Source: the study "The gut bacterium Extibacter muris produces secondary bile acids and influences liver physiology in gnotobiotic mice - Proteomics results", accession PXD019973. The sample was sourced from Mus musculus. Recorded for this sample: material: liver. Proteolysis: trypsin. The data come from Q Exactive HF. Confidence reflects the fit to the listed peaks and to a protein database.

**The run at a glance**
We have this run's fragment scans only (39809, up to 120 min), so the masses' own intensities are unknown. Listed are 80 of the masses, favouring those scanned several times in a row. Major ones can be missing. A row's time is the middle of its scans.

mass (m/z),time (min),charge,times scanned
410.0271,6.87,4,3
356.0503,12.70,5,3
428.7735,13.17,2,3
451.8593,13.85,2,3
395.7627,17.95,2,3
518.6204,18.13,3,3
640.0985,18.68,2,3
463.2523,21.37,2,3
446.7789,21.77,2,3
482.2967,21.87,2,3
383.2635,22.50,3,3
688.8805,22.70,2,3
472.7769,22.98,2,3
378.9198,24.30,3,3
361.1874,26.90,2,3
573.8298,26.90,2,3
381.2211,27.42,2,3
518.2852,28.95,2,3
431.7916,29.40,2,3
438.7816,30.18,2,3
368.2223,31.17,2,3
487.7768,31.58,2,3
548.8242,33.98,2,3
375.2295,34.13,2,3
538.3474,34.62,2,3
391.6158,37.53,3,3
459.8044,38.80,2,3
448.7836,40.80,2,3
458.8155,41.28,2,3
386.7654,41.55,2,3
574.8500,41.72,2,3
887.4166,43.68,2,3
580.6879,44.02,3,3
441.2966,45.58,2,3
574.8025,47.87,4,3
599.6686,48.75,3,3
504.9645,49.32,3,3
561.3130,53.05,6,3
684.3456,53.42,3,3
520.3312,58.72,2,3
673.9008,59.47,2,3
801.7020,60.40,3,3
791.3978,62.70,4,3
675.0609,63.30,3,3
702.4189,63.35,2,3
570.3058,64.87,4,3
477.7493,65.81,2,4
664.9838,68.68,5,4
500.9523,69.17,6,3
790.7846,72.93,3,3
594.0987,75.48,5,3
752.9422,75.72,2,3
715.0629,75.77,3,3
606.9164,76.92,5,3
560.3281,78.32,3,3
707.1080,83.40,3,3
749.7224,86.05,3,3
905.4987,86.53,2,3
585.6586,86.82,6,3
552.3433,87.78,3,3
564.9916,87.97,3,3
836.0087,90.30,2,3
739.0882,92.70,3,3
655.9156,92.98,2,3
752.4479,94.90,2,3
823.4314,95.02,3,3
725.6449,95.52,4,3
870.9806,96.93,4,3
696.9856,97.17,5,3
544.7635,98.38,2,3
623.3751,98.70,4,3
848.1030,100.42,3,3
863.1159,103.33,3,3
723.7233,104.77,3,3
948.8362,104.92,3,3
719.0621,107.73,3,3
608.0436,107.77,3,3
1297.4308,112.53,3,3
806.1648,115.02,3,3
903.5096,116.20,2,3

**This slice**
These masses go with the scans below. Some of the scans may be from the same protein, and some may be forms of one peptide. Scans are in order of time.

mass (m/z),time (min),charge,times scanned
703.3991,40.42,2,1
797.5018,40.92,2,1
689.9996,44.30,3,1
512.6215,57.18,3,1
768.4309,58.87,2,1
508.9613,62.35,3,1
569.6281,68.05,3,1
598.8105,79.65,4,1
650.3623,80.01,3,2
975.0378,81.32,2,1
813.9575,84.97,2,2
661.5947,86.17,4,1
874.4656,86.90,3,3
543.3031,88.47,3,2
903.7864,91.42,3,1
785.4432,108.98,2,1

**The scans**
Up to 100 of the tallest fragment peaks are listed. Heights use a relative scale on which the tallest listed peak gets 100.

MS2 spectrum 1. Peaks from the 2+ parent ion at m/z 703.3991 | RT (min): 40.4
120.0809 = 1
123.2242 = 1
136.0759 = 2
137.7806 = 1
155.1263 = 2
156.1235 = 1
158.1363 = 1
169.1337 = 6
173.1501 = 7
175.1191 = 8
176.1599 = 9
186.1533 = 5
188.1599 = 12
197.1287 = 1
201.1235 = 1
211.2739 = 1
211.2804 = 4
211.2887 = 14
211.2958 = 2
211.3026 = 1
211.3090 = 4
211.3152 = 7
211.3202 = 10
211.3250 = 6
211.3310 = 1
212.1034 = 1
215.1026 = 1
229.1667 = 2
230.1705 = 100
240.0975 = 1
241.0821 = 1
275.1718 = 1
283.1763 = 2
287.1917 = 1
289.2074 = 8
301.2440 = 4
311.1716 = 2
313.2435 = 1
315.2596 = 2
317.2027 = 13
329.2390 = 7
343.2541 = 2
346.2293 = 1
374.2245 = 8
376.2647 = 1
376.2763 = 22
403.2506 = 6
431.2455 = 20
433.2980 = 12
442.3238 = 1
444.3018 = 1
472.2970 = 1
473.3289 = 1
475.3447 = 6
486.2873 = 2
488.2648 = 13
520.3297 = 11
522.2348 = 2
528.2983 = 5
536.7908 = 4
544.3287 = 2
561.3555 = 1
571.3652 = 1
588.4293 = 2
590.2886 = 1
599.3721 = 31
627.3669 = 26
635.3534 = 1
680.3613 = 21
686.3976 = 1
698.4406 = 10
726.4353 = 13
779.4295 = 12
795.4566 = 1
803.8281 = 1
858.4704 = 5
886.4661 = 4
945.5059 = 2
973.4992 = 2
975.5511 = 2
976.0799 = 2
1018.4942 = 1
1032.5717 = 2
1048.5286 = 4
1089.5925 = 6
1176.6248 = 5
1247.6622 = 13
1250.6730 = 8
Identified fragments: {"internal GGP": 212.1034, "cleaved tag": 230.1705, "a1": 289.2074, "internal GGPV": 311.1716, "b1": 317.2027, "a2": 346.2293, "b2": 374.2245, "y1": 376.2763, "a3": 403.2506, "b3": 431.2455, "y2": 433.2980, "y3": 520.3297, "b4": 528.2983, "y9-NH3++": 536.7908, "a5": 599.3721, "b5": 627.3669, "y4": 680.3613, "a6": 698.4406, "b6": 726.4353, "y5": 779.4295, "a7": 858.4704, "b7": 886.4661, "a8": 945.5059, "b8": 973.4992, "y7": 975.5511, "y8": 1032.5717, "y9": 1089.5925}
Proposed sequence: (+229.16)-SGGPVVC(+57.02)SGK(+229.16), confident, 99%
Source protein: Serine protease 1 (PRSS1, P00760, Bos taurus), a common contaminant

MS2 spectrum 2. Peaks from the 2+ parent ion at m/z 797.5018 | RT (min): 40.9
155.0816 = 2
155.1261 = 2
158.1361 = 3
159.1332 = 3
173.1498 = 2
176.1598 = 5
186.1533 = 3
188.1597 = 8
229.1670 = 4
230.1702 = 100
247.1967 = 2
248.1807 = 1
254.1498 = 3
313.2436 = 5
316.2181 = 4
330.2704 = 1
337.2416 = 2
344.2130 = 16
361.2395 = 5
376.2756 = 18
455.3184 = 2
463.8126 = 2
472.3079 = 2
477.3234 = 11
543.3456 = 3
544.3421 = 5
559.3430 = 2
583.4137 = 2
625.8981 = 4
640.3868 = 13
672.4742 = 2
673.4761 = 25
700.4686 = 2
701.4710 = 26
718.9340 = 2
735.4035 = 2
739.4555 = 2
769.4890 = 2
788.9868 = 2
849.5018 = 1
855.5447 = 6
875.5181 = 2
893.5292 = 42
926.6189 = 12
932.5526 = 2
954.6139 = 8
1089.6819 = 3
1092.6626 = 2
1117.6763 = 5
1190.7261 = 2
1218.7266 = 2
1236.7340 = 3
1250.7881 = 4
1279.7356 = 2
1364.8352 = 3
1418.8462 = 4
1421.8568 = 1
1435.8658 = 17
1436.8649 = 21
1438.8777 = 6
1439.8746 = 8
Identified fragments: {"internal PG": 155.0816, "cleaved tag": 230.1702, "internal PGV": 254.1498, "a1": 316.2181, "b1": 344.2130, "y1": 376.2756, "internal K(+229.16)P": 455.3184, "y2": 477.3234, "b6++": 559.3430, "y7++": 625.8981, "y3": 640.3868, "a2": 673.4761, "b2": 701.4710, "y4": 739.4555, "prec-NH3++": 788.9868, "b4": 855.5447, "y6-H2O": 875.5181, "y6": 893.5292, "a5": 926.6189, "b5": 954.6139, "a6": 1089.6819, "b6": 1117.6763, "a7": 1190.7261, "b7": 1218.7266, "y7": 1250.7881}
Proposed sequence: (+229.16)-NK(+229.16)PGVYTK(+229.16), confident, 99%
Source protein: Serine protease 1 (PRSS1, P00760, Bos taurus), a common contaminant

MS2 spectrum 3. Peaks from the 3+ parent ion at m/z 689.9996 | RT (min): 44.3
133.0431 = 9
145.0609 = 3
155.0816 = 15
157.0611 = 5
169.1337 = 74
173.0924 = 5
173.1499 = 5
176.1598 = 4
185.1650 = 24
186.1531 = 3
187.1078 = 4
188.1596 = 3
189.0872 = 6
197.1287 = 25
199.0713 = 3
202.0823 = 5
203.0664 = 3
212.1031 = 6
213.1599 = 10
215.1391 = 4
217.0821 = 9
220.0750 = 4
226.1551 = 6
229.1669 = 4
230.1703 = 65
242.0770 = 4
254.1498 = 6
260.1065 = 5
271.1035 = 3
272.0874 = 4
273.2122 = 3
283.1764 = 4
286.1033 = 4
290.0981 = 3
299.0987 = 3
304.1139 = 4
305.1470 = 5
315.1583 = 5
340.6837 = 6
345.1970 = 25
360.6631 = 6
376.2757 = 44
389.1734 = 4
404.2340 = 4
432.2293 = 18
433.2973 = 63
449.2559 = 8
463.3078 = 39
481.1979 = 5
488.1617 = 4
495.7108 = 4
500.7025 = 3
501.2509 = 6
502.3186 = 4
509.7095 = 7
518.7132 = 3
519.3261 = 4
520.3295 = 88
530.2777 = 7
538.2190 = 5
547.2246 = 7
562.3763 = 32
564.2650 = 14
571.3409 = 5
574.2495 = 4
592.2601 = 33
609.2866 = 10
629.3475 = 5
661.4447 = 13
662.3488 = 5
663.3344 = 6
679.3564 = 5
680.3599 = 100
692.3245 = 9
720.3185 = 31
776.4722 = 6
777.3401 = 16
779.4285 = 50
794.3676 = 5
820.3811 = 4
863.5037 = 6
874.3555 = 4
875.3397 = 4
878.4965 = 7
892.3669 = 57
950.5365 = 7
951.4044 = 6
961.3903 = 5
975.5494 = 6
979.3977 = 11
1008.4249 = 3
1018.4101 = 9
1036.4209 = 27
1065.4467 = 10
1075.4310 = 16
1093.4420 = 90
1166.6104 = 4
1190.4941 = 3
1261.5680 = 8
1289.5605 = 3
Compared with scan 1, the neutral mass is about 662.19 Da heavier. The peaks in common include that scan's y1, y2, y3, y4, y5 and y7. Moved by the same mass: that scan's b1 to 979.3977 (b7 here), b2 to 1036.4209 (b8 here), b3 to 1093.4420 (b9 here), b4 to 1190.4941 (b10 here), b5 to 1289.5605 (b11 here).
Identified fragments: {"Imm-C(cam)": 133.0431, "internal SG": 145.0609, "internal GP": 155.0816, "internal PV-CO": 169.1337, "internal PV": 197.1287, "internal SGG": 202.0823, "internal DS": 203.0664, "internal GGP": 212.1031, "cleaved tag": 230.1703, "internal GPV": 254.1498, "internal VC(+57.02)": 260.1065, "y4++": 340.6837, "b1": 345.1970, "y1": 376.2757, "a2": 404.2340, "b2": 432.2293, "y2": 433.2973, "y3-H2O": 502.3186, "y3": 520.3295, "a3": 564.2650, "b3-H2O": 574.2495, "b3": 592.2601, "y4-H2O": 662.3488, "y4-NH3": 663.3344, "y4": 680.3599, "a4": 692.3245, "b4": 720.3185, "b5": 777.3401, "y5": 779.4285, "b6-H2O": 874.3555, "b6-NH3": 875.3397, "y6": 878.4965, "b6": 892.3669, "a7": 951.4044, "b7-H2O": 961.3903, "y7": 975.5494, "b7": 979.3977, "a8": 1008.4249, "b8-H2O": 1018.4101, "b8": 1036.4209, "a9": 1065.4467, "b9-H2O": 1075.4310, "b9": 1093.4420, "b10": 1190.4941, "a11": 1261.5680, "b11": 1289.5605}
Proposed sequence: (+229.16)-DSC(+57.02)QGDSGGPVVC(+57.02)SGK(+229.16), confident, 99%
Source protein: Serine protease 1 (PRSS1, P00760, Bos taurus), a common contaminant

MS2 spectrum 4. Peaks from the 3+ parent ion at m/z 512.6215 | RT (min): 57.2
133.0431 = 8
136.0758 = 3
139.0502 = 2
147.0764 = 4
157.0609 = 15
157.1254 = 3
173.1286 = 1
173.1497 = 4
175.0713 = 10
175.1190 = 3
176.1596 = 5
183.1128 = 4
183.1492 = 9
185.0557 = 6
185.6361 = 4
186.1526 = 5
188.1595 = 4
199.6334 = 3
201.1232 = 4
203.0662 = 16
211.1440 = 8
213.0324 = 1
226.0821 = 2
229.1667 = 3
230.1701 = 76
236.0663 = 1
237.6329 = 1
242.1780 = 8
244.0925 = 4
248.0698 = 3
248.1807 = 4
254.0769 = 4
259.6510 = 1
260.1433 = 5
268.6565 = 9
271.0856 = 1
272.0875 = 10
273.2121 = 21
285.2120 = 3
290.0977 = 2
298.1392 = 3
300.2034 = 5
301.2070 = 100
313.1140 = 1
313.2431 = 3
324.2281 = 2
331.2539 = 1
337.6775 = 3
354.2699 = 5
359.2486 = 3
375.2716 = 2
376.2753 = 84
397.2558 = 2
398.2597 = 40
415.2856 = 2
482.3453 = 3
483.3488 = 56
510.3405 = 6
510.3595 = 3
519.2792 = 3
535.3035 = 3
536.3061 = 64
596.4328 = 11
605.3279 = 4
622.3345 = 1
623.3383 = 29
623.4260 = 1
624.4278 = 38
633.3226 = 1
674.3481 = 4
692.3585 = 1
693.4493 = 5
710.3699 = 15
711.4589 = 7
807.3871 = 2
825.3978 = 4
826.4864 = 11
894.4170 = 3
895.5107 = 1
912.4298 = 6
Identified fragments: {"Imm-C(cam)": 133.0431, "internal SS-CO": 147.0764, "internal SS-H2O": 157.0609, "internal LS-CO": 173.1286, "internal SS": 175.0713, "internal LS-H2O": 183.1128, "internal PI-CO": 183.1492, "internal SD-H2O": 185.0557, "internal LS": 201.1232, "internal SD": 203.0662, "internal PI": 211.1440, "cleaved tag": 230.1701, "internal SC(+57.02)": 248.0698, "y2-NH3++": 260.1433, "y2++": 268.6565, "internal SDS-H2O": 272.0875, "a1": 273.2121, "internal SDS": 290.0977, "b1": 301.2070, "internal PIL": 324.2281, "y1-NH3": 359.2486, "y1": 376.2753, "b2": 398.2597, "a3": 483.3488, "y2-NH3": 519.2792, "y2": 536.3061, "a4": 596.4328, "y3-H2O": 605.3279, "y3": 623.3383, "b4": 624.4278, "y4-H2O": 692.3585, "b5-H2O": 693.4493, "y4": 710.3699, "b5": 711.4589, "y5-H2O": 807.3871, "y5": 825.3978, "b6": 826.4864, "y6-H2O": 894.4170, "b7-H2O": 895.5107, "y6": 912.4298}
Proposed sequence: (+229.16)-APILSDSSC(+57.02)K(+229.16), confident, 99%
Source protein: Serine protease 1 (PRSS1, P00760, Bos taurus), a common contaminant

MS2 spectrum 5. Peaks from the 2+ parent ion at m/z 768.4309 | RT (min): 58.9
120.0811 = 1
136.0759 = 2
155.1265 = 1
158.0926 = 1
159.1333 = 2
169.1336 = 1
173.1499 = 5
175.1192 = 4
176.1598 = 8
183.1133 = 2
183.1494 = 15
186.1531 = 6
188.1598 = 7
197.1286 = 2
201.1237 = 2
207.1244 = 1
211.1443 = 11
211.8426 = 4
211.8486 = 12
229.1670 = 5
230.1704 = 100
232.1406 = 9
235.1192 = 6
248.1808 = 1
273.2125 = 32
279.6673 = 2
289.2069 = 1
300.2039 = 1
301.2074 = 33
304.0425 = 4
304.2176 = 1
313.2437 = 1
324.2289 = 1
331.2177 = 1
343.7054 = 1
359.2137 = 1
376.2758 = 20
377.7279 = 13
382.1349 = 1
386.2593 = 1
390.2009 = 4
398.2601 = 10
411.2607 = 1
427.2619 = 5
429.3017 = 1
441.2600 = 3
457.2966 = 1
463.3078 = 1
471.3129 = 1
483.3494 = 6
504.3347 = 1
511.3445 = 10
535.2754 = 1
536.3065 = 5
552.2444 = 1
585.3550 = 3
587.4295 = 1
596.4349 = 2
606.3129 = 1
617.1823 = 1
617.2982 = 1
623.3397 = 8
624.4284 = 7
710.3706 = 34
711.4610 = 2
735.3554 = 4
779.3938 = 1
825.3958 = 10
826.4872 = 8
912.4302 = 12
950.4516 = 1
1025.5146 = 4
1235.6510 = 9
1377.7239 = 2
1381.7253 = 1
The same neutral mass as scan 4, at another charge, but 2 min later. Recurring here: that scan's b5, b6, y1, y2, y3, y4, y5 and y6.
Identified fragments: {"internal LS-H2O": 183.1133, "internal PI-CO": 183.1494, "internal LS": 201.1237, "internal PI": 211.1443, "cleaved tag": 230.1704, "a1": 273.2125, "b1": 301.2074, "internal PIL": 324.2289, "y1": 376.2758, "b2": 398.2601, "internal PILS": 411.2607, "a3": 483.3494, "b3": 511.3445, "y2": 536.3065, "a4": 596.4349, "y3-NH3": 606.3129, "y3": 623.3397, "b4": 624.4284, "y4": 710.3706, "b5": 711.4610, "y5": 825.3958, "b6": 826.4872, "y6": 912.4302, "y7": 1025.5146, "y9": 1235.6510}
Proposed sequence: (+229.16)-APILSDSSC(+57.02)K(+229.16), confident, 99%
Source protein: Serine protease 1 (PRSS1, P00760, Bos taurus), a common contaminant

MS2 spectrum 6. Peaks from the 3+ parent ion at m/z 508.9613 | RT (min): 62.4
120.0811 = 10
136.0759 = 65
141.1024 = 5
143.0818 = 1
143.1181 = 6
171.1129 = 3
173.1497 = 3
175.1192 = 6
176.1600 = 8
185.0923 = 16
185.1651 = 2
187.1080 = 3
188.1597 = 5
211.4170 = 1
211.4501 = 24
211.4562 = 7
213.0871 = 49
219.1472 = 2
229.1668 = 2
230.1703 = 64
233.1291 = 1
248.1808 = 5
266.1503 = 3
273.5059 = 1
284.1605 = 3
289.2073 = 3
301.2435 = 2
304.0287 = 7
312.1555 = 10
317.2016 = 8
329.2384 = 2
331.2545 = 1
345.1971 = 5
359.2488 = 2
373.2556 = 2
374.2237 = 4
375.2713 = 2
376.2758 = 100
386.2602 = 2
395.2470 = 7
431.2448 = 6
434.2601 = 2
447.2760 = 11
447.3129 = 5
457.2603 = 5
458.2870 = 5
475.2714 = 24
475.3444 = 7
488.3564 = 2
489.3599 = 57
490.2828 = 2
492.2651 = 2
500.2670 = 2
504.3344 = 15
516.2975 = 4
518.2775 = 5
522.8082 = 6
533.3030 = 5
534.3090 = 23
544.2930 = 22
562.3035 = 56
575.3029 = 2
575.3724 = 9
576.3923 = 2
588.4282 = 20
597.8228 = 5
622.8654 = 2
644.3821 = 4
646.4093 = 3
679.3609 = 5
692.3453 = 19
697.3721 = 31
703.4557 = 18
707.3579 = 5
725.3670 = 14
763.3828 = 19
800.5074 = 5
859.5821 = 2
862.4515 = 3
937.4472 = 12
Identified fragments: {"Imm-Y": 136.0759, "internal PD-CO": 185.0923, "internal PD": 213.0871, "cleaved tag": 230.1703, "a1": 289.2073, "internal PDV": 312.1555, "b1": 317.2016, "y1-NH3": 359.2488, "b2": 374.2237, "y1": 376.2758, "a3": 447.2760, "b3-H2O": 457.2603, "b3": 475.2714, "y2": 489.3599, "a4": 534.3090, "b4-H2O": 544.2930, "b4": 562.3035, "y3": 588.4282, "a5": 697.3721, "y4": 703.4557, "b5-H2O": 707.3579, "b5": 725.3670, "y5": 800.5074, "b7": 937.4472}
Proposed sequence: (+229.16)-SGTSYPDVLK(+229.16), confident, 99%
Source protein: Serine protease 1 (PRSS1, P00760, Bos taurus), a common contaminant

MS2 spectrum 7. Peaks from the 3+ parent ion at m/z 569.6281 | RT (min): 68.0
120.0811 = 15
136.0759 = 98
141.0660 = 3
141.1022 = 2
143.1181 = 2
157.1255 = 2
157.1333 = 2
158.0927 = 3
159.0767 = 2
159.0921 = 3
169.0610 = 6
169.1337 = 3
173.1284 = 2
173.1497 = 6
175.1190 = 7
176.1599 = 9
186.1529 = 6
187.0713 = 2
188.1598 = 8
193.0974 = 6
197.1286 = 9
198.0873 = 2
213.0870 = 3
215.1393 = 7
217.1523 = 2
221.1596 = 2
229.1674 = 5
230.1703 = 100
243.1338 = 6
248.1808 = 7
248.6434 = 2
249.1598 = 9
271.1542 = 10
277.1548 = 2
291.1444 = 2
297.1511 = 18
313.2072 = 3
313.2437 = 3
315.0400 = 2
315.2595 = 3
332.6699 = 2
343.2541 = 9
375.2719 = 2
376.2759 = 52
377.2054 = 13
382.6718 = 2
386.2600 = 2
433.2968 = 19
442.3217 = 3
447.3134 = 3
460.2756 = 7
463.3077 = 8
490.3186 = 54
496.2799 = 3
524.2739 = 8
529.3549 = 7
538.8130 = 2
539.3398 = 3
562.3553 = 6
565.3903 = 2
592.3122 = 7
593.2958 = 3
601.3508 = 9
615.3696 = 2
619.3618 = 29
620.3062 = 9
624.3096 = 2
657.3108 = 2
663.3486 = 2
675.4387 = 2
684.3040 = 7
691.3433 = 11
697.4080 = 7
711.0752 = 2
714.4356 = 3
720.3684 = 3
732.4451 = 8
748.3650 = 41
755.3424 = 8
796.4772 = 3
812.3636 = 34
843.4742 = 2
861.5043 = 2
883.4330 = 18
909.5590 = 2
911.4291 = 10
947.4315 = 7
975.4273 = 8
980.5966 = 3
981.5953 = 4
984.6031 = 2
Identified fragments: {"Imm-F": 120.0811, "Imm-Y": 136.0759, "internal EG-CO": 159.0767, "internal EG-H2O": 169.0610, "internal EG": 187.0713, "internal LE-CO": 215.1393, "y2++": 217.1523, "cleaved tag": 230.1703, "internal LE": 243.1338, "internal YL-CO": 249.1598, "internal YL": 277.1548, "y1": 376.2759, "b1": 377.2054, "y2": 433.2968, "b2-CH4SO": 460.2756, "y3": 490.3186, "a2": 496.2799, "b2": 524.2739, "y4-H2O": 601.3508, "y4": 619.3618, "b3-CH4SO": 620.3062, "b3": 684.3040, "b4-CH4SO": 691.3433, "y5-H2O": 714.4356, "y5": 732.4451, "b5-CH4SO": 748.3650, "b4": 755.3424, "b5": 812.3636, "b6-CH4SO": 911.4291, "a6": 947.4315, "b6": 975.4273}
Proposed sequence: (+229.16)-M(+15.99)FC(+57.02)AGYLEGGK(+229.16), confident, 99%
Source protein: Serine protease 1 (PRSS1, P00760, Bos taurus), a common contaminant

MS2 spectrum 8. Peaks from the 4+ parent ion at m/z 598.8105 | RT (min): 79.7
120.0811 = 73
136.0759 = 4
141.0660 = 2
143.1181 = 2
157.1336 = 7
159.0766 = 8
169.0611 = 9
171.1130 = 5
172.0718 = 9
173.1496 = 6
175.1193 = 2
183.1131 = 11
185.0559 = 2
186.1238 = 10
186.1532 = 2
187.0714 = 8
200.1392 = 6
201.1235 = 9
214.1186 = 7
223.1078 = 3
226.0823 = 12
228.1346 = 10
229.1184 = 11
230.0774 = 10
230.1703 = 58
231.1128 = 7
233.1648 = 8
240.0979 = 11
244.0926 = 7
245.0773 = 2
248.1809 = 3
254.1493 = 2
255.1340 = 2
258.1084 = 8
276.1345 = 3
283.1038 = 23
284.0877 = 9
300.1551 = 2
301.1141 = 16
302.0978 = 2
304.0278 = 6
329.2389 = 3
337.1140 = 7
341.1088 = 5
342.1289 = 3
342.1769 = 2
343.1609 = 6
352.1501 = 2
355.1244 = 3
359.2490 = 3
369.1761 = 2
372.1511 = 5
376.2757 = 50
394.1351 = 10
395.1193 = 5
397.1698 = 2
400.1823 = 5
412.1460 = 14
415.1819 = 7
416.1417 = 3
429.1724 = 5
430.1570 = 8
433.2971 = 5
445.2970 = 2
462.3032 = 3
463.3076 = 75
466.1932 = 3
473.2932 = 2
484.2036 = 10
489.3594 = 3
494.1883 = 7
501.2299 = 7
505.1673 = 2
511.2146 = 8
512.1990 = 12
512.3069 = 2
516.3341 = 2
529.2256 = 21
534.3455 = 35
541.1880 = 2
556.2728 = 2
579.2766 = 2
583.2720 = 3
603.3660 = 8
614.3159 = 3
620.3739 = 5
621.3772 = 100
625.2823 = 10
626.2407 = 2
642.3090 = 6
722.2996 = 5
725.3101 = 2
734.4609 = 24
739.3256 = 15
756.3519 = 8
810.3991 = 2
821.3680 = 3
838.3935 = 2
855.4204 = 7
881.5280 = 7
Identified fragments: {"Imm-F": 120.0811, "internal SA-H2O": 141.0660, "a2": 143.1181, "internal SA": 159.0766, "internal GE-H2O": 169.0611, "b2": 171.1130, "internal GN": 172.0718, "internal IS-H2O": 183.1131, "internal NV-CO": 186.1238, "internal GE": 187.0714, "internal NI-CO": 200.1392, "internal IS": 201.1235, "internal NV": 214.1186, "internal NE-H2O": 226.0823, "internal NI": 228.1346, "internal VE": 229.1184, "internal DN": 230.0774, "cleaved tag": 230.1703, "internal EQ-H2O": 240.0979, "internal NE": 244.0926, "internal ED": 245.0773, "internal EQ": 258.1084, "internal QF": 276.1345, "internal EGN-H2O": 283.1038, "internal GED-H2O": 284.0877, "b3": 300.1551, "internal EGN": 301.1141, "internal GED": 302.0978, "internal NIN": 342.1769, "internal DNI": 343.1609, "y1-NH3": 359.2490, "internal NEQ": 372.1511, "y1": 376.2757, "b4-H2O": 397.1698, "internal VEGN": 400.1823, "b4": 415.1819, "internal GEDN": 416.1417, "internal GNEQ": 429.1724, "internal EGNE": 430.1570, "y2-H2O": 445.2970, "y2": 463.3076, "a5": 501.2299, "b5-H2O": 511.2146, "b5-NH3": 512.1990, "y3-H2O": 516.3341, "b5": 529.2256, "y3": 534.3455, "y4-H2O": 603.3660, "a6": 614.3159, "y4": 621.3772, "b6-NH3": 625.2823, "b6": 642.3090, "y5": 734.4609, "b7-NH3": 739.3256, "b7": 756.3519, "b8-NH3": 838.3935, "b8": 855.4204, "y6": 881.5280}
Proposed sequence: LGEDNINVVEGNEQFISASK(+229.16), confident, 99%
Source protein: Serine protease 1 (PRSS1, P00760, Bos taurus), a common contaminant

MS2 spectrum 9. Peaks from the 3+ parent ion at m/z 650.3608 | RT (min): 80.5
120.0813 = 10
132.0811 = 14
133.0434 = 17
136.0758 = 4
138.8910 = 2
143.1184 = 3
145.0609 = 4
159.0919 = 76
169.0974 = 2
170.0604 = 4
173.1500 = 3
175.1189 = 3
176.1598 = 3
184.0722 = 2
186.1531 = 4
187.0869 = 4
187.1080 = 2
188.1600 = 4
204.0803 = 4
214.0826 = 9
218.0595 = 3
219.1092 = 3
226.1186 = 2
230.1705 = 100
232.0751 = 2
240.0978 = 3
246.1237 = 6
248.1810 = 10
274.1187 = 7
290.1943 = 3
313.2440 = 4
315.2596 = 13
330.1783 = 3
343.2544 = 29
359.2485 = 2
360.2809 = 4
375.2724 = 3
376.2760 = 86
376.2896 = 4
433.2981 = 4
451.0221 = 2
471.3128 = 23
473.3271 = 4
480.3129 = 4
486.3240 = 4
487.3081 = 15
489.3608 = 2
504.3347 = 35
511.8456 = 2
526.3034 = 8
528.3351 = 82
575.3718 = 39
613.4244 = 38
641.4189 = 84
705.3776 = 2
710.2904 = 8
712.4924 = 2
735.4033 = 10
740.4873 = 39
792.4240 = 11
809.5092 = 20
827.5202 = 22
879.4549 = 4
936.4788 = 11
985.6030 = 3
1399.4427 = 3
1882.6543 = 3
Identified fragments: {"Imm-C(cam)": 133.0434, "internal GS": 145.0609, "Imm-W": 159.0919, "internal VS-H2O": 169.0974, "internal VS": 187.1080, "internal C(+57.02)A-CO": 204.0803, "internal GC(+57.02)": 218.0595, "cleaved tag": 230.1705, "internal C(+57.02)A": 232.0751, "internal SW-CO": 246.1237, "internal SW": 274.1187, "a1": 315.2596, "b1": 343.2544, "y1-NH3": 359.2485, "y1": 376.2760, "b2": 471.3128, "y2-H2O": 486.3240, "y2-NH3": 487.3081, "y2": 504.3347, "b3": 528.3351, "y3": 575.3718, "a4": 613.4244, "b4": 641.4189, "a5": 712.4924, "y4": 735.4033, "b5": 740.4873, "y5": 792.4240, "b6-H2O": 809.5092, "b6": 827.5202, "y6": 879.4549, "y7": 936.4788}
Proposed sequence: (+229.16)-LQGIVSWGSGC(+57.02)AQK(+229.16), confident, 99%
Source protein: Serine protease 1 (PRSS1, P00760, Bos taurus), a common contaminant

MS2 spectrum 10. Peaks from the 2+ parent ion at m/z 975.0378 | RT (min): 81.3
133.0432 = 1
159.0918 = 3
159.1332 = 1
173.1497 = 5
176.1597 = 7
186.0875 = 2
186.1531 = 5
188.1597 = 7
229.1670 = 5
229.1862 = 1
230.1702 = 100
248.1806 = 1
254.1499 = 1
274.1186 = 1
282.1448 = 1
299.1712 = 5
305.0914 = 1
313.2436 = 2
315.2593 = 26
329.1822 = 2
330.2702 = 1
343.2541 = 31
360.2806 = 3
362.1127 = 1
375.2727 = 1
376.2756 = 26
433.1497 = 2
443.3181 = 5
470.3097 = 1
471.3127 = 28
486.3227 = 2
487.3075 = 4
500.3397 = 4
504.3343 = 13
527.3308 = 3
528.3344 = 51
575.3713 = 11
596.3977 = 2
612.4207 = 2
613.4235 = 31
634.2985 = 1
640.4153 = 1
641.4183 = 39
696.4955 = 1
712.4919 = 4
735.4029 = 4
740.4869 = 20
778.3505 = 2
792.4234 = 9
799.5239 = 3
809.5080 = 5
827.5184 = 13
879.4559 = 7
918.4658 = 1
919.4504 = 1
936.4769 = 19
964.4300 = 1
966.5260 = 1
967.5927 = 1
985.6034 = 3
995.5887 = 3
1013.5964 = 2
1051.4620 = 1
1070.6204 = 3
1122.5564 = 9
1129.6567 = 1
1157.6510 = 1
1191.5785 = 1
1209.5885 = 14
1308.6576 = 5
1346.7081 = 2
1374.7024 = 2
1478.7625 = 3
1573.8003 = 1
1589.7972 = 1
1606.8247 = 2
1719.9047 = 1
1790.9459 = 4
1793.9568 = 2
Same neutral mass as scan 9, at another charge. Recurring here: scan 9's b6, y1, y2, y3, y4, y5, y6 and y7.
Identified fragments: {"Imm-C(cam)": 133.0432, "Imm-W": 159.0918, "internal QG": 186.0875, "cleaved tag": 230.1702, "internal SW": 274.1186, "internal QGI": 299.1712, "internal SGC(+57.02)": 305.0914, "a1": 315.2593, "b1": 343.2541, "internal GSGC(+57.02)": 362.1127, "y1": 376.2756, "a2": 443.3181, "b2": 471.3127, "y2-H2O": 486.3227, "y2-NH3": 487.3075, "a3": 500.3397, "y2": 504.3343, "b3": 528.3344, "y3": 575.3713, "a4": 613.4235, "b4": 641.4183, "a5": 712.4919, "y4": 735.4029, "b5": 740.4869, "y5": 792.4234, "a6": 799.5239, "b6-H2O": 809.5080, "b6": 827.5184, "y6": 879.4559, "y7-H2O": 918.4658, "y7-NH3": 919.4504, "y7": 936.4769, "prec-NH3++": 966.5260, "a7": 985.6034, "b7-H2O": 995.5887, "b7": 1013.5964, "b8": 1070.6204, "y8": 1122.5564, "a9": 1129.6567, "b9": 1157.6510, "y9-H2O": 1191.5785, "y9": 1209.5885, "y10": 1308.6576, "a11": 1346.7081, "b11": 1374.7024, "y12": 1478.7625, "b13": 1573.8003, "y13-NH3": 1589.7972, "y13": 1606.8247}
Proposed sequence: (+229.16)-LQGIVSWGSGC(+57.02)AQK(+229.16), confident, 99%
Source protein: Serine protease 1 (PRSS1, P00760, Bos taurus), a common contaminant

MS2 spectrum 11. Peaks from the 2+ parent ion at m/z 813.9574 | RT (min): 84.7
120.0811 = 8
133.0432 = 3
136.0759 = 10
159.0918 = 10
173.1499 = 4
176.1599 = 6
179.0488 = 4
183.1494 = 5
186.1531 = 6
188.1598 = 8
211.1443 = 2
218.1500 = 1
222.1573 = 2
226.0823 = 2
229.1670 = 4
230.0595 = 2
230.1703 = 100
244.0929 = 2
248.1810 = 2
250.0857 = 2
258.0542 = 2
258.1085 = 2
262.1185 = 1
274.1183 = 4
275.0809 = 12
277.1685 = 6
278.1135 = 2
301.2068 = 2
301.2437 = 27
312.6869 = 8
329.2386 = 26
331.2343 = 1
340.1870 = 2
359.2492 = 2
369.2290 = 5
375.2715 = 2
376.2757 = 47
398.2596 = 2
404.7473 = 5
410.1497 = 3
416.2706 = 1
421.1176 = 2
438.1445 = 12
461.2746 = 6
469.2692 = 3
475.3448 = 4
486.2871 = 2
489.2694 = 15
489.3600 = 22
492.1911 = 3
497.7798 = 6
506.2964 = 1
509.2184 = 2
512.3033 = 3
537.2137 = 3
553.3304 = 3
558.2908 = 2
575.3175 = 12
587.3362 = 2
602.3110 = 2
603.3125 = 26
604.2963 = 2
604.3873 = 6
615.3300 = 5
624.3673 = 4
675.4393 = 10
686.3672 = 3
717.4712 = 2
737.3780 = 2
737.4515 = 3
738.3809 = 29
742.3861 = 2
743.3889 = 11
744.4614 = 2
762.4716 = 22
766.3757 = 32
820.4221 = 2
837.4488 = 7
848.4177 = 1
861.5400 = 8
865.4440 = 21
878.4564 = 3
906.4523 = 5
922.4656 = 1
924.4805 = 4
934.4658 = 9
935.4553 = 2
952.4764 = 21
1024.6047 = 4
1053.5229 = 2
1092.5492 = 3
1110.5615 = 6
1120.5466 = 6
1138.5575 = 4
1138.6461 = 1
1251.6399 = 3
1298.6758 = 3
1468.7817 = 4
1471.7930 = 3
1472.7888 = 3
Identified fragments: {"Imm-C(cam)": 133.0432, "Imm-Y": 136.0759, "Imm-W": 159.0918, "cleaved tag": 230.1703, "internal SW": 274.1183, "internal C(+57.02)N": 275.0809, "internal NY": 278.1135, "a1": 301.2437, "b1": 329.2386, "y1-NH3": 359.2492, "y1": 376.2757, "internal C(+57.02)NY": 438.1445, "a2": 461.2746, "b2": 489.2694, "y2": 489.3600, "internal C(+57.02)NYV": 537.2137, "a3": 575.3175, "b3": 603.3125, "y3": 675.4393, "a4": 738.3809, "y4-H2O": 744.4614, "y4": 762.4716, "b4": 766.3757, "a5": 837.4488, "b5-NH3": 848.4177, "y5": 861.5400, "b5": 865.4440, "a6": 924.4805, "b6-H2O": 934.4658, "b6-NH3": 935.4553, "b6": 952.4764, "y6": 1024.6047, "a7": 1110.5615, "b7-H2O": 1120.5466, "b7": 1138.5575, "y7": 1138.6461, "b8": 1251.6399, "y8": 1298.6758}
Proposed sequence: (+229.16)-VC(+57.02)NYVSWIK(+229.16), confident, 99%
Source protein: Serine protease 1 (PRSS1, P00760, Bos taurus), a common contaminant
Apparently also in the isolation window: (+229.16)-AANEAGYFNEEMAPIEVK(+229.16) (3+), giving y2 475.3448, b3 486.2871, y3 604.3873, b4 615.3300, b5 686.3672, y4 717.4712, b6 743.3889, b7 906.4523, b8 1053.5229

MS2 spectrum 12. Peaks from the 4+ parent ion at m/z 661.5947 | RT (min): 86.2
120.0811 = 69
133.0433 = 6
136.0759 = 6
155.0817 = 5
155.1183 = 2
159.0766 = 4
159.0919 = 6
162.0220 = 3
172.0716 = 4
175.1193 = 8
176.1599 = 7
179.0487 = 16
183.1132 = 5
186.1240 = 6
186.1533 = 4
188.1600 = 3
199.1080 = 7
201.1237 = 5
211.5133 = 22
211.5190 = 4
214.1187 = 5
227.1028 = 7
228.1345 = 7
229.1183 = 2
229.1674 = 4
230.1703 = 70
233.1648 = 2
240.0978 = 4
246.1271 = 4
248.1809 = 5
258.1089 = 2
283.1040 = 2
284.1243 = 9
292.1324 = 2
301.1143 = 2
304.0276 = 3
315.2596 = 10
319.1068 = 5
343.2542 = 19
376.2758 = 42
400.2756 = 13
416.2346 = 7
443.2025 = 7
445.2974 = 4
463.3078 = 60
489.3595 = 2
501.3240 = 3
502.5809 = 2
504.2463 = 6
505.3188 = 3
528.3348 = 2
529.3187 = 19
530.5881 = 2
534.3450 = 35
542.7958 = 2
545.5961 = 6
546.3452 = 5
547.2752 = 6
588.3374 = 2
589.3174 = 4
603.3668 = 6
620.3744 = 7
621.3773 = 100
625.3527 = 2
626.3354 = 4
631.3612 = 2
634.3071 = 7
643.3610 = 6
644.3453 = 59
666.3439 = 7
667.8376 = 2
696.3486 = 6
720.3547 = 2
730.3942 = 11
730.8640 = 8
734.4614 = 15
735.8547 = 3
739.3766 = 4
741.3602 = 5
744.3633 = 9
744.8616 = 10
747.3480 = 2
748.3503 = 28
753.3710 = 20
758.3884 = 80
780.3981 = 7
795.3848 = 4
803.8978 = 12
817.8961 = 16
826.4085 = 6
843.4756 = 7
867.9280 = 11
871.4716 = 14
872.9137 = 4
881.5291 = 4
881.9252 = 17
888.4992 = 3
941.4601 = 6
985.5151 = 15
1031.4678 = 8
Against scan 8, the neutral mass is about 251.14 Da heavier. Recurring here: that scan's y1, y2, y3, y4, y5 and y6.
Identified fragments: {"Imm-F": 120.0811, "internal SA": 159.0766, "internal GN": 172.0716, "internal IS-H2O": 183.1132, "internal NV-CO": 186.1240, "internal IS": 201.1237, "internal NV": 214.1187, "internal NI": 228.1345, "cleaved tag": 230.1703, "internal EQ-H2O": 240.0978, "internal EQ": 258.1089, "internal GNE-H2O": 283.1040, "internal GNE": 301.1143, "a1": 315.2596, "b1": 343.2542, "y1": 376.2758, "b2": 400.2756, "y2-H2O": 445.2974, "y2": 463.3078, "a3": 501.3240, "b3": 529.3187, "y3": 534.3450, "y4-H2O": 603.3668, "y4": 621.3773, "b4-H2O": 626.3354, "b4": 644.3453, "a5": 730.3942, "y11++": 730.8640, "y5": 734.4614, "b5-NH3": 741.3602, "b5": 758.3884, "y12++": 780.3981, "a6": 843.4756, "b6": 871.4716, "y6": 881.5291, "b7": 985.5151}
Proposed sequence: (+229.16)-LGEDNINVVEGNEQFISASK(+229.16) plus a sodium ion in place of a proton (+21.982 Da), site not determined, fairly confident, 90%
Source protein: Serine protease 1 (PRSS1, P00760, Bos taurus), a common contaminant

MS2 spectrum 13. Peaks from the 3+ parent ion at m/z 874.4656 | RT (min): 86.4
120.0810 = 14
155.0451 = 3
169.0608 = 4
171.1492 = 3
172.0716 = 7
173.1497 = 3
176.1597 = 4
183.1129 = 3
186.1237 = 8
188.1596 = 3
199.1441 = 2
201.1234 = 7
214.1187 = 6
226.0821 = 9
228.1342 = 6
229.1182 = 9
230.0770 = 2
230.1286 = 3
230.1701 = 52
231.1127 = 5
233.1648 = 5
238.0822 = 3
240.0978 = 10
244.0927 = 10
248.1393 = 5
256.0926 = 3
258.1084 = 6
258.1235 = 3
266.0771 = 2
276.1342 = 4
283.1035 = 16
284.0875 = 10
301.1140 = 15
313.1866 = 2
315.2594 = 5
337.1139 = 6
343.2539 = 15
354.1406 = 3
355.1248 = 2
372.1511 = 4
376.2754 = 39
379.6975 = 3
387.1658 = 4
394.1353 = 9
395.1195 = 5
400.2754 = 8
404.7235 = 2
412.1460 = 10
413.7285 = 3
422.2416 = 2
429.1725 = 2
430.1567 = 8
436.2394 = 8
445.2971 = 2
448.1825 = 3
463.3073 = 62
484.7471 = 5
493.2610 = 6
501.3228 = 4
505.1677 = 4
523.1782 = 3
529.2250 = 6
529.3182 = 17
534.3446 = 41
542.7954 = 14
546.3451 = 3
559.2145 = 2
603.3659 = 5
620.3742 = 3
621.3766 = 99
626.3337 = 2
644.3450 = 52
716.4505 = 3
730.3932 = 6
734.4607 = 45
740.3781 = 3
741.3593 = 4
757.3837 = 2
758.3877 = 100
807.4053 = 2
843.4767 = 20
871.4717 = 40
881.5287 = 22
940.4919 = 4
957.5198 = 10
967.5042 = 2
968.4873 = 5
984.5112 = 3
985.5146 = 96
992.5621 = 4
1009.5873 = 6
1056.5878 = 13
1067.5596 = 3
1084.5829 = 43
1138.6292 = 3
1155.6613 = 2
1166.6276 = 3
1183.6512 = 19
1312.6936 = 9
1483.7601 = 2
Relative to scan 8, this peptide measures about 229.16 Da heavier. The peaks in common include scan 8's y1, y2, y3, y4, y5 and y6. Shifted by that mass: scan 8's b2 to 400.2754, b3 to 529.3182, b4 to 644.3450, b5 to 758.3877, b6 to 871.4717.
Identified fragments: {"Imm-F": 120.0810, "internal VV-CO": 171.1492, "internal GN": 172.0716, "internal IS-H2O": 183.1129, "internal NV-CO": 186.1237, "internal VV": 199.1441, "internal IS": 201.1234, "internal NV": 214.1187, "internal NE-H2O": 226.0821, "internal NI": 228.1342, "internal VE": 229.1182, "internal DN": 230.0770, "cleaved tag": 230.1701, "internal EQ-H2O": 240.0978, "internal NE": 244.0927, "internal QF-CO": 248.1393, "internal EQ": 258.1084, "internal QF": 276.1342, "internal EGN-H2O": 283.1035, "internal EGN": 301.1140, "internal NVV": 313.1866, "a1": 315.2594, "b1": 343.2539, "internal NEQ-H2O": 354.1406, "internal NEQ": 372.1511, "y1": 376.2754, "b2": 400.2754, "internal GNEQ": 429.1725, "internal EGNE": 430.1567, "y2-H2O": 445.2971, "y2": 463.3073, "a3": 501.3228, "b3": 529.3182, "y3": 534.3446, "y4-H2O": 603.3659, "y4": 621.3766, "b4-H2O": 626.3337, "b4": 644.3450, "y5-H2O": 716.4505, "a5": 730.3932, "y5": 734.4607, "b5-H2O": 740.3781, "b5-NH3": 741.3593, "b5": 758.3877, "a6": 843.4767, "b6": 871.4717, "y6": 881.5287, "a7": 957.5198, "b7-H2O": 967.5042, "b7-NH3": 968.4873, "b7": 985.5146, "y7-NH3": 992.5621, "y7": 1009.5873, "a8": 1056.5878, "b8-NH3": 1067.5596, "b8": 1084.5829, "y8": 1138.6292, "a9": 1155.6613, "b9-NH3": 1166.6276, "b9": 1183.6512, "b10": 1312.6936, "b12": 1483.7601}
Proposed sequence: (+229.16)-LGEDNINVVEGNEQFISASK(+229.16), confident, 99%
Source protein: Serine protease 1 (PRSS1, P00760, Bos taurus), a common contaminant

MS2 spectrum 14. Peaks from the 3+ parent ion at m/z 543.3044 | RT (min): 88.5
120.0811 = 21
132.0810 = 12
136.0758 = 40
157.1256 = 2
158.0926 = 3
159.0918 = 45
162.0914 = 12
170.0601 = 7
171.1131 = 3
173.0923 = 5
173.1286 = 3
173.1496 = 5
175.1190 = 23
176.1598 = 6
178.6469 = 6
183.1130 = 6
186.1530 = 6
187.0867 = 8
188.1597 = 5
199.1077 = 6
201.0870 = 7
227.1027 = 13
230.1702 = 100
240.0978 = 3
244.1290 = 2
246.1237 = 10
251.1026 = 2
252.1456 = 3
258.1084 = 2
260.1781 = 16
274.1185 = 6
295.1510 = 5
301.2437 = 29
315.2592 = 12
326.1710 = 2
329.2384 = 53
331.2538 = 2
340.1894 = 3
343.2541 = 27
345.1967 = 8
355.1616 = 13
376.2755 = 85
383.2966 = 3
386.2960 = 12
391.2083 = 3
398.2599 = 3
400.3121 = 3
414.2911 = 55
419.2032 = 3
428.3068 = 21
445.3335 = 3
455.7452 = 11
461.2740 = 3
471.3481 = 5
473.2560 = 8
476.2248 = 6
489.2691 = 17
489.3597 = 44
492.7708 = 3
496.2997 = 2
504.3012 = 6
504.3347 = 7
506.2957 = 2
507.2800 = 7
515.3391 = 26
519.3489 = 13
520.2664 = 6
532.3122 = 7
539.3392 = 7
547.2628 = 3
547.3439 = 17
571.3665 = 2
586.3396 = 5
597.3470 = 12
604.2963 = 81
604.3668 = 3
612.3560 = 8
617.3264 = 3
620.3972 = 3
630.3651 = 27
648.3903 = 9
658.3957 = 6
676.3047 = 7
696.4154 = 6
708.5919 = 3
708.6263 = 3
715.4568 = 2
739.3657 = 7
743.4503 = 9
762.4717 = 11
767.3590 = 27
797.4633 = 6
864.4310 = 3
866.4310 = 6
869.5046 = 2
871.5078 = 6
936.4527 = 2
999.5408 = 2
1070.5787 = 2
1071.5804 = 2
Against scan 11, this peptide measures about 0.99 Da heavier. The peaks in common include that scan's b1, b2, y1, y2 and y4. Moved by the same mass: scan 11's b3 to 604.2963, b4 to 767.3590, b5 to 866.4310.
Identified fragments: {"Imm-Y": 136.0758, "Imm-W": 159.0918, "cleaved tag": 230.1702, "a1": 301.2437, "b1": 329.2384, "y1": 376.2755, "a2": 461.2740, "y2-H2O": 471.3481, "b2": 489.2691, "y2": 489.3597, "b3": 604.2963, "a4": 739.3657, "y4": 762.4717, "b4": 767.3590, "b5": 866.4310}
Proposed sequence: (+229.16)-VC(+57.02)N(+0.98)YVSWIK(+229.16), confident, 99%
Source protein: Serine protease 1 (PRSS1, P00760, Bos taurus), a common contaminant

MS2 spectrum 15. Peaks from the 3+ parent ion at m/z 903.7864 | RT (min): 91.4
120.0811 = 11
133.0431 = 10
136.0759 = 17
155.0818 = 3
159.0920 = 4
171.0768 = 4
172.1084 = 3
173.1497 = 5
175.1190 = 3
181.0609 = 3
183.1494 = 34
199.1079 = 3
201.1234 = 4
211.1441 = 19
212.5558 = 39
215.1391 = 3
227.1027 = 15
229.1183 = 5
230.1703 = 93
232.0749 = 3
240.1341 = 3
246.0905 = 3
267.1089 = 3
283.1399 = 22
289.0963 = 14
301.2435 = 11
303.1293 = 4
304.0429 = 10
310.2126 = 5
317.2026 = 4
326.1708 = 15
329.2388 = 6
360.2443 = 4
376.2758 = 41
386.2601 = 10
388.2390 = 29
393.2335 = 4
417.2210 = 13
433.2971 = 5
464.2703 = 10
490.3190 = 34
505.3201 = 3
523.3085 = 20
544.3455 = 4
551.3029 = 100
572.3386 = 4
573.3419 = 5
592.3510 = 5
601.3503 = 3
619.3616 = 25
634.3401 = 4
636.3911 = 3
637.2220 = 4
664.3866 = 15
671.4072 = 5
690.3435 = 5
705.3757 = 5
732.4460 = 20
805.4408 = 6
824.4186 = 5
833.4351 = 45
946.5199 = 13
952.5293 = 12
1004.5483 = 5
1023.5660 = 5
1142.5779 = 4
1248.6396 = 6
Compared with scan 7, the neutral mass is about 1002.47 Da heavier. Shared peaks include that scan's y1, y2, y3, y4 and y5.
Identified fragments: {"Imm-F": 120.0811, "Imm-C(cam)": 133.0431, "Imm-Y": 136.0759, "internal PG": 155.0818, "internal IT": 215.1391, "cleaved tag": 230.1703, "internal C(+57.02)A": 232.0749, "internal NM": 246.0905, "internal PGQ": 283.1399, "internal C(+57.02)AG": 289.0963, "internal TSN": 303.1293, "b1": 317.2026, "a2": 360.2443, "y1": 376.2758, "b2": 388.2390, "y2": 433.2971, "y3": 490.3190, "a3": 523.3085, "b3": 551.3029, "y4-H2O": 601.3503, "y4": 619.3616, "b5": 705.3757, "y5": 732.4460, "a6": 805.4408, "b6": 833.4351, "b7": 946.5199, "y7": 952.5293, "y8": 1023.5660, "b10": 1248.6396}
Proposed sequence: (+229.16)-SAYPGQITSNMFC(+57.02)AGYLEGGK(+229.16), confident, 99%
Source protein: Serine protease 1 (PRSS1, P00760, Bos taurus), a common contaminant

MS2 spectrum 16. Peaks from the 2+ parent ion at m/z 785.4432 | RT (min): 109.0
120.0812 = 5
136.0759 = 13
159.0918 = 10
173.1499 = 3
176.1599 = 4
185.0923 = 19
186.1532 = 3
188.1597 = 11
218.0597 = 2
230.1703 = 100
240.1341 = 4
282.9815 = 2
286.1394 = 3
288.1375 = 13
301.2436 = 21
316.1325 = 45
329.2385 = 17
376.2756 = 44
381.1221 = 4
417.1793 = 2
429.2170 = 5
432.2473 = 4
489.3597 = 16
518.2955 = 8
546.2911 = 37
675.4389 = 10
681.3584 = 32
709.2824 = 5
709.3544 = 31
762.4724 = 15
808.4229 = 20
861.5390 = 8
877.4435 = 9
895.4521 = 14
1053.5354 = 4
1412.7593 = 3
Compared with scan 11, this peptide measures about 57.03 Da lighter. Recurring here: scan 11's b1, y1, y2, y3, y4 and y5. Moved by the same mass: scan 11's b2 to 432.2473, b3 to 546.2911, b4 to 709.3544, b5 to 808.4229, b6 to 895.4521.
Identified fragments: {"Imm-Y": 136.0759, "Imm-W": 159.0918, "internal CN": 218.0597, "cleaved tag": 230.1703, "a1": 301.2436, "b1": 329.2385, "y1": 376.2756, "internal CNY": 381.1221, "b2": 432.2473, "y2": 489.3597, "a3": 518.2955, "b3": 546.2911, "y3": 675.4389, "a4": 681.3584, "b4": 709.3544, "y4": 762.4724, "b5": 808.4229, "y5": 861.5390, "b6-H2O": 877.4435, "b6": 895.4521}
Proposed sequence: (+229.16)-VCNYVSWIK(+229.16), confident, 99%
Source protein: Serine protease 1 (PRSS1, P00760, Bos taurus), a common contaminant

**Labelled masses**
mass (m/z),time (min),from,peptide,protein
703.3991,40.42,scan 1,(+229.16)-SGGPVVC(+57.02)SGK(+229.16),"PRSS1 of Bos taurus, a contaminant"
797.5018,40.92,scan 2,(+229.16)-NK(+229.16)PGVYTK(+229.16),"PRSS1 of Bos taurus, a contaminant"
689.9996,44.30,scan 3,(+229.16)-DSC(+57.02)QGDSGGPVVC(+57.02)SGK(+229.16),"PRSS1 of Bos taurus, a contaminant"
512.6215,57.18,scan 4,(+229.16)-APILSDSSC(+57.02)K(+229.16),"PRSS1 of Bos taurus, a contaminant"
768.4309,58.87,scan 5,(+229.16)-APILSDSSC(+57.02)K(+229.16),"PRSS1 of Bos taurus, a contaminant"
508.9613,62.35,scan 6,(+229.16)-SGTSYPDVLK(+229.16),"PRSS1 of Bos taurus, a contaminant"
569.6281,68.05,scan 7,(+229.16)-M(+15.99)FC(+57.02)AGYLEGGK(+229.16),"PRSS1 of Bos taurus, a contaminant"
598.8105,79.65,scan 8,LGEDNINVVEGNEQFISASK(+229.16),"PRSS1 of Bos taurus, a contaminant"
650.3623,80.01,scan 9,(+229.16)-LQGIVSWGSGC(+57.02)AQK(+229.16),"PRSS1 of Bos taurus, a contaminant"
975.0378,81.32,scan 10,(+229.16)-LQGIVSWGSGC(+57.02)AQK(+229.16),"PRSS1 of Bos taurus, a contaminant"
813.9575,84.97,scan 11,(+229.16)-VC(+57.02)NYVSWIK(+229.16),"PRSS1 of Bos taurus, a contaminant"
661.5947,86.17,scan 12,"(+229.16)-LGEDNINVVEGNEQFISASK(+229.16), carrying a sodium ion in place of a proton (+21.982 Da) at an undetermined site","PRSS1 of Bos taurus, a contaminant"
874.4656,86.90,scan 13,(+229.16)-LGEDNINVVEGNEQFISASK(+229.16),"PRSS1 of Bos taurus, a contaminant"
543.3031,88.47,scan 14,(+229.16)-VC(+57.02)N(+0.98)YVSWIK(+229.16),"PRSS1 of Bos taurus, a contaminant"
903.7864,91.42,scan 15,(+229.16)-SAYPGQITSNMFC(+57.02)AGYLEGGK(+229.16),"PRSS1 of Bos taurus, a contaminant"
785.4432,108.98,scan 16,(+229.16)-VCNYVSWIK(+229.16),"PRSS1 of Bos taurus, a contaminant"

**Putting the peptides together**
- Scans 1, 2, 3, 4, 5, 6, 7, 8, 9, 10, 11, 12, 13, 14, 15 and 16: 10 peptides of Serine protease 1 (PRSS1, P00760, Bos taurus), a common contaminant. These scans cover residues 73-92, 150-159 and 163-240 of its 246 residues.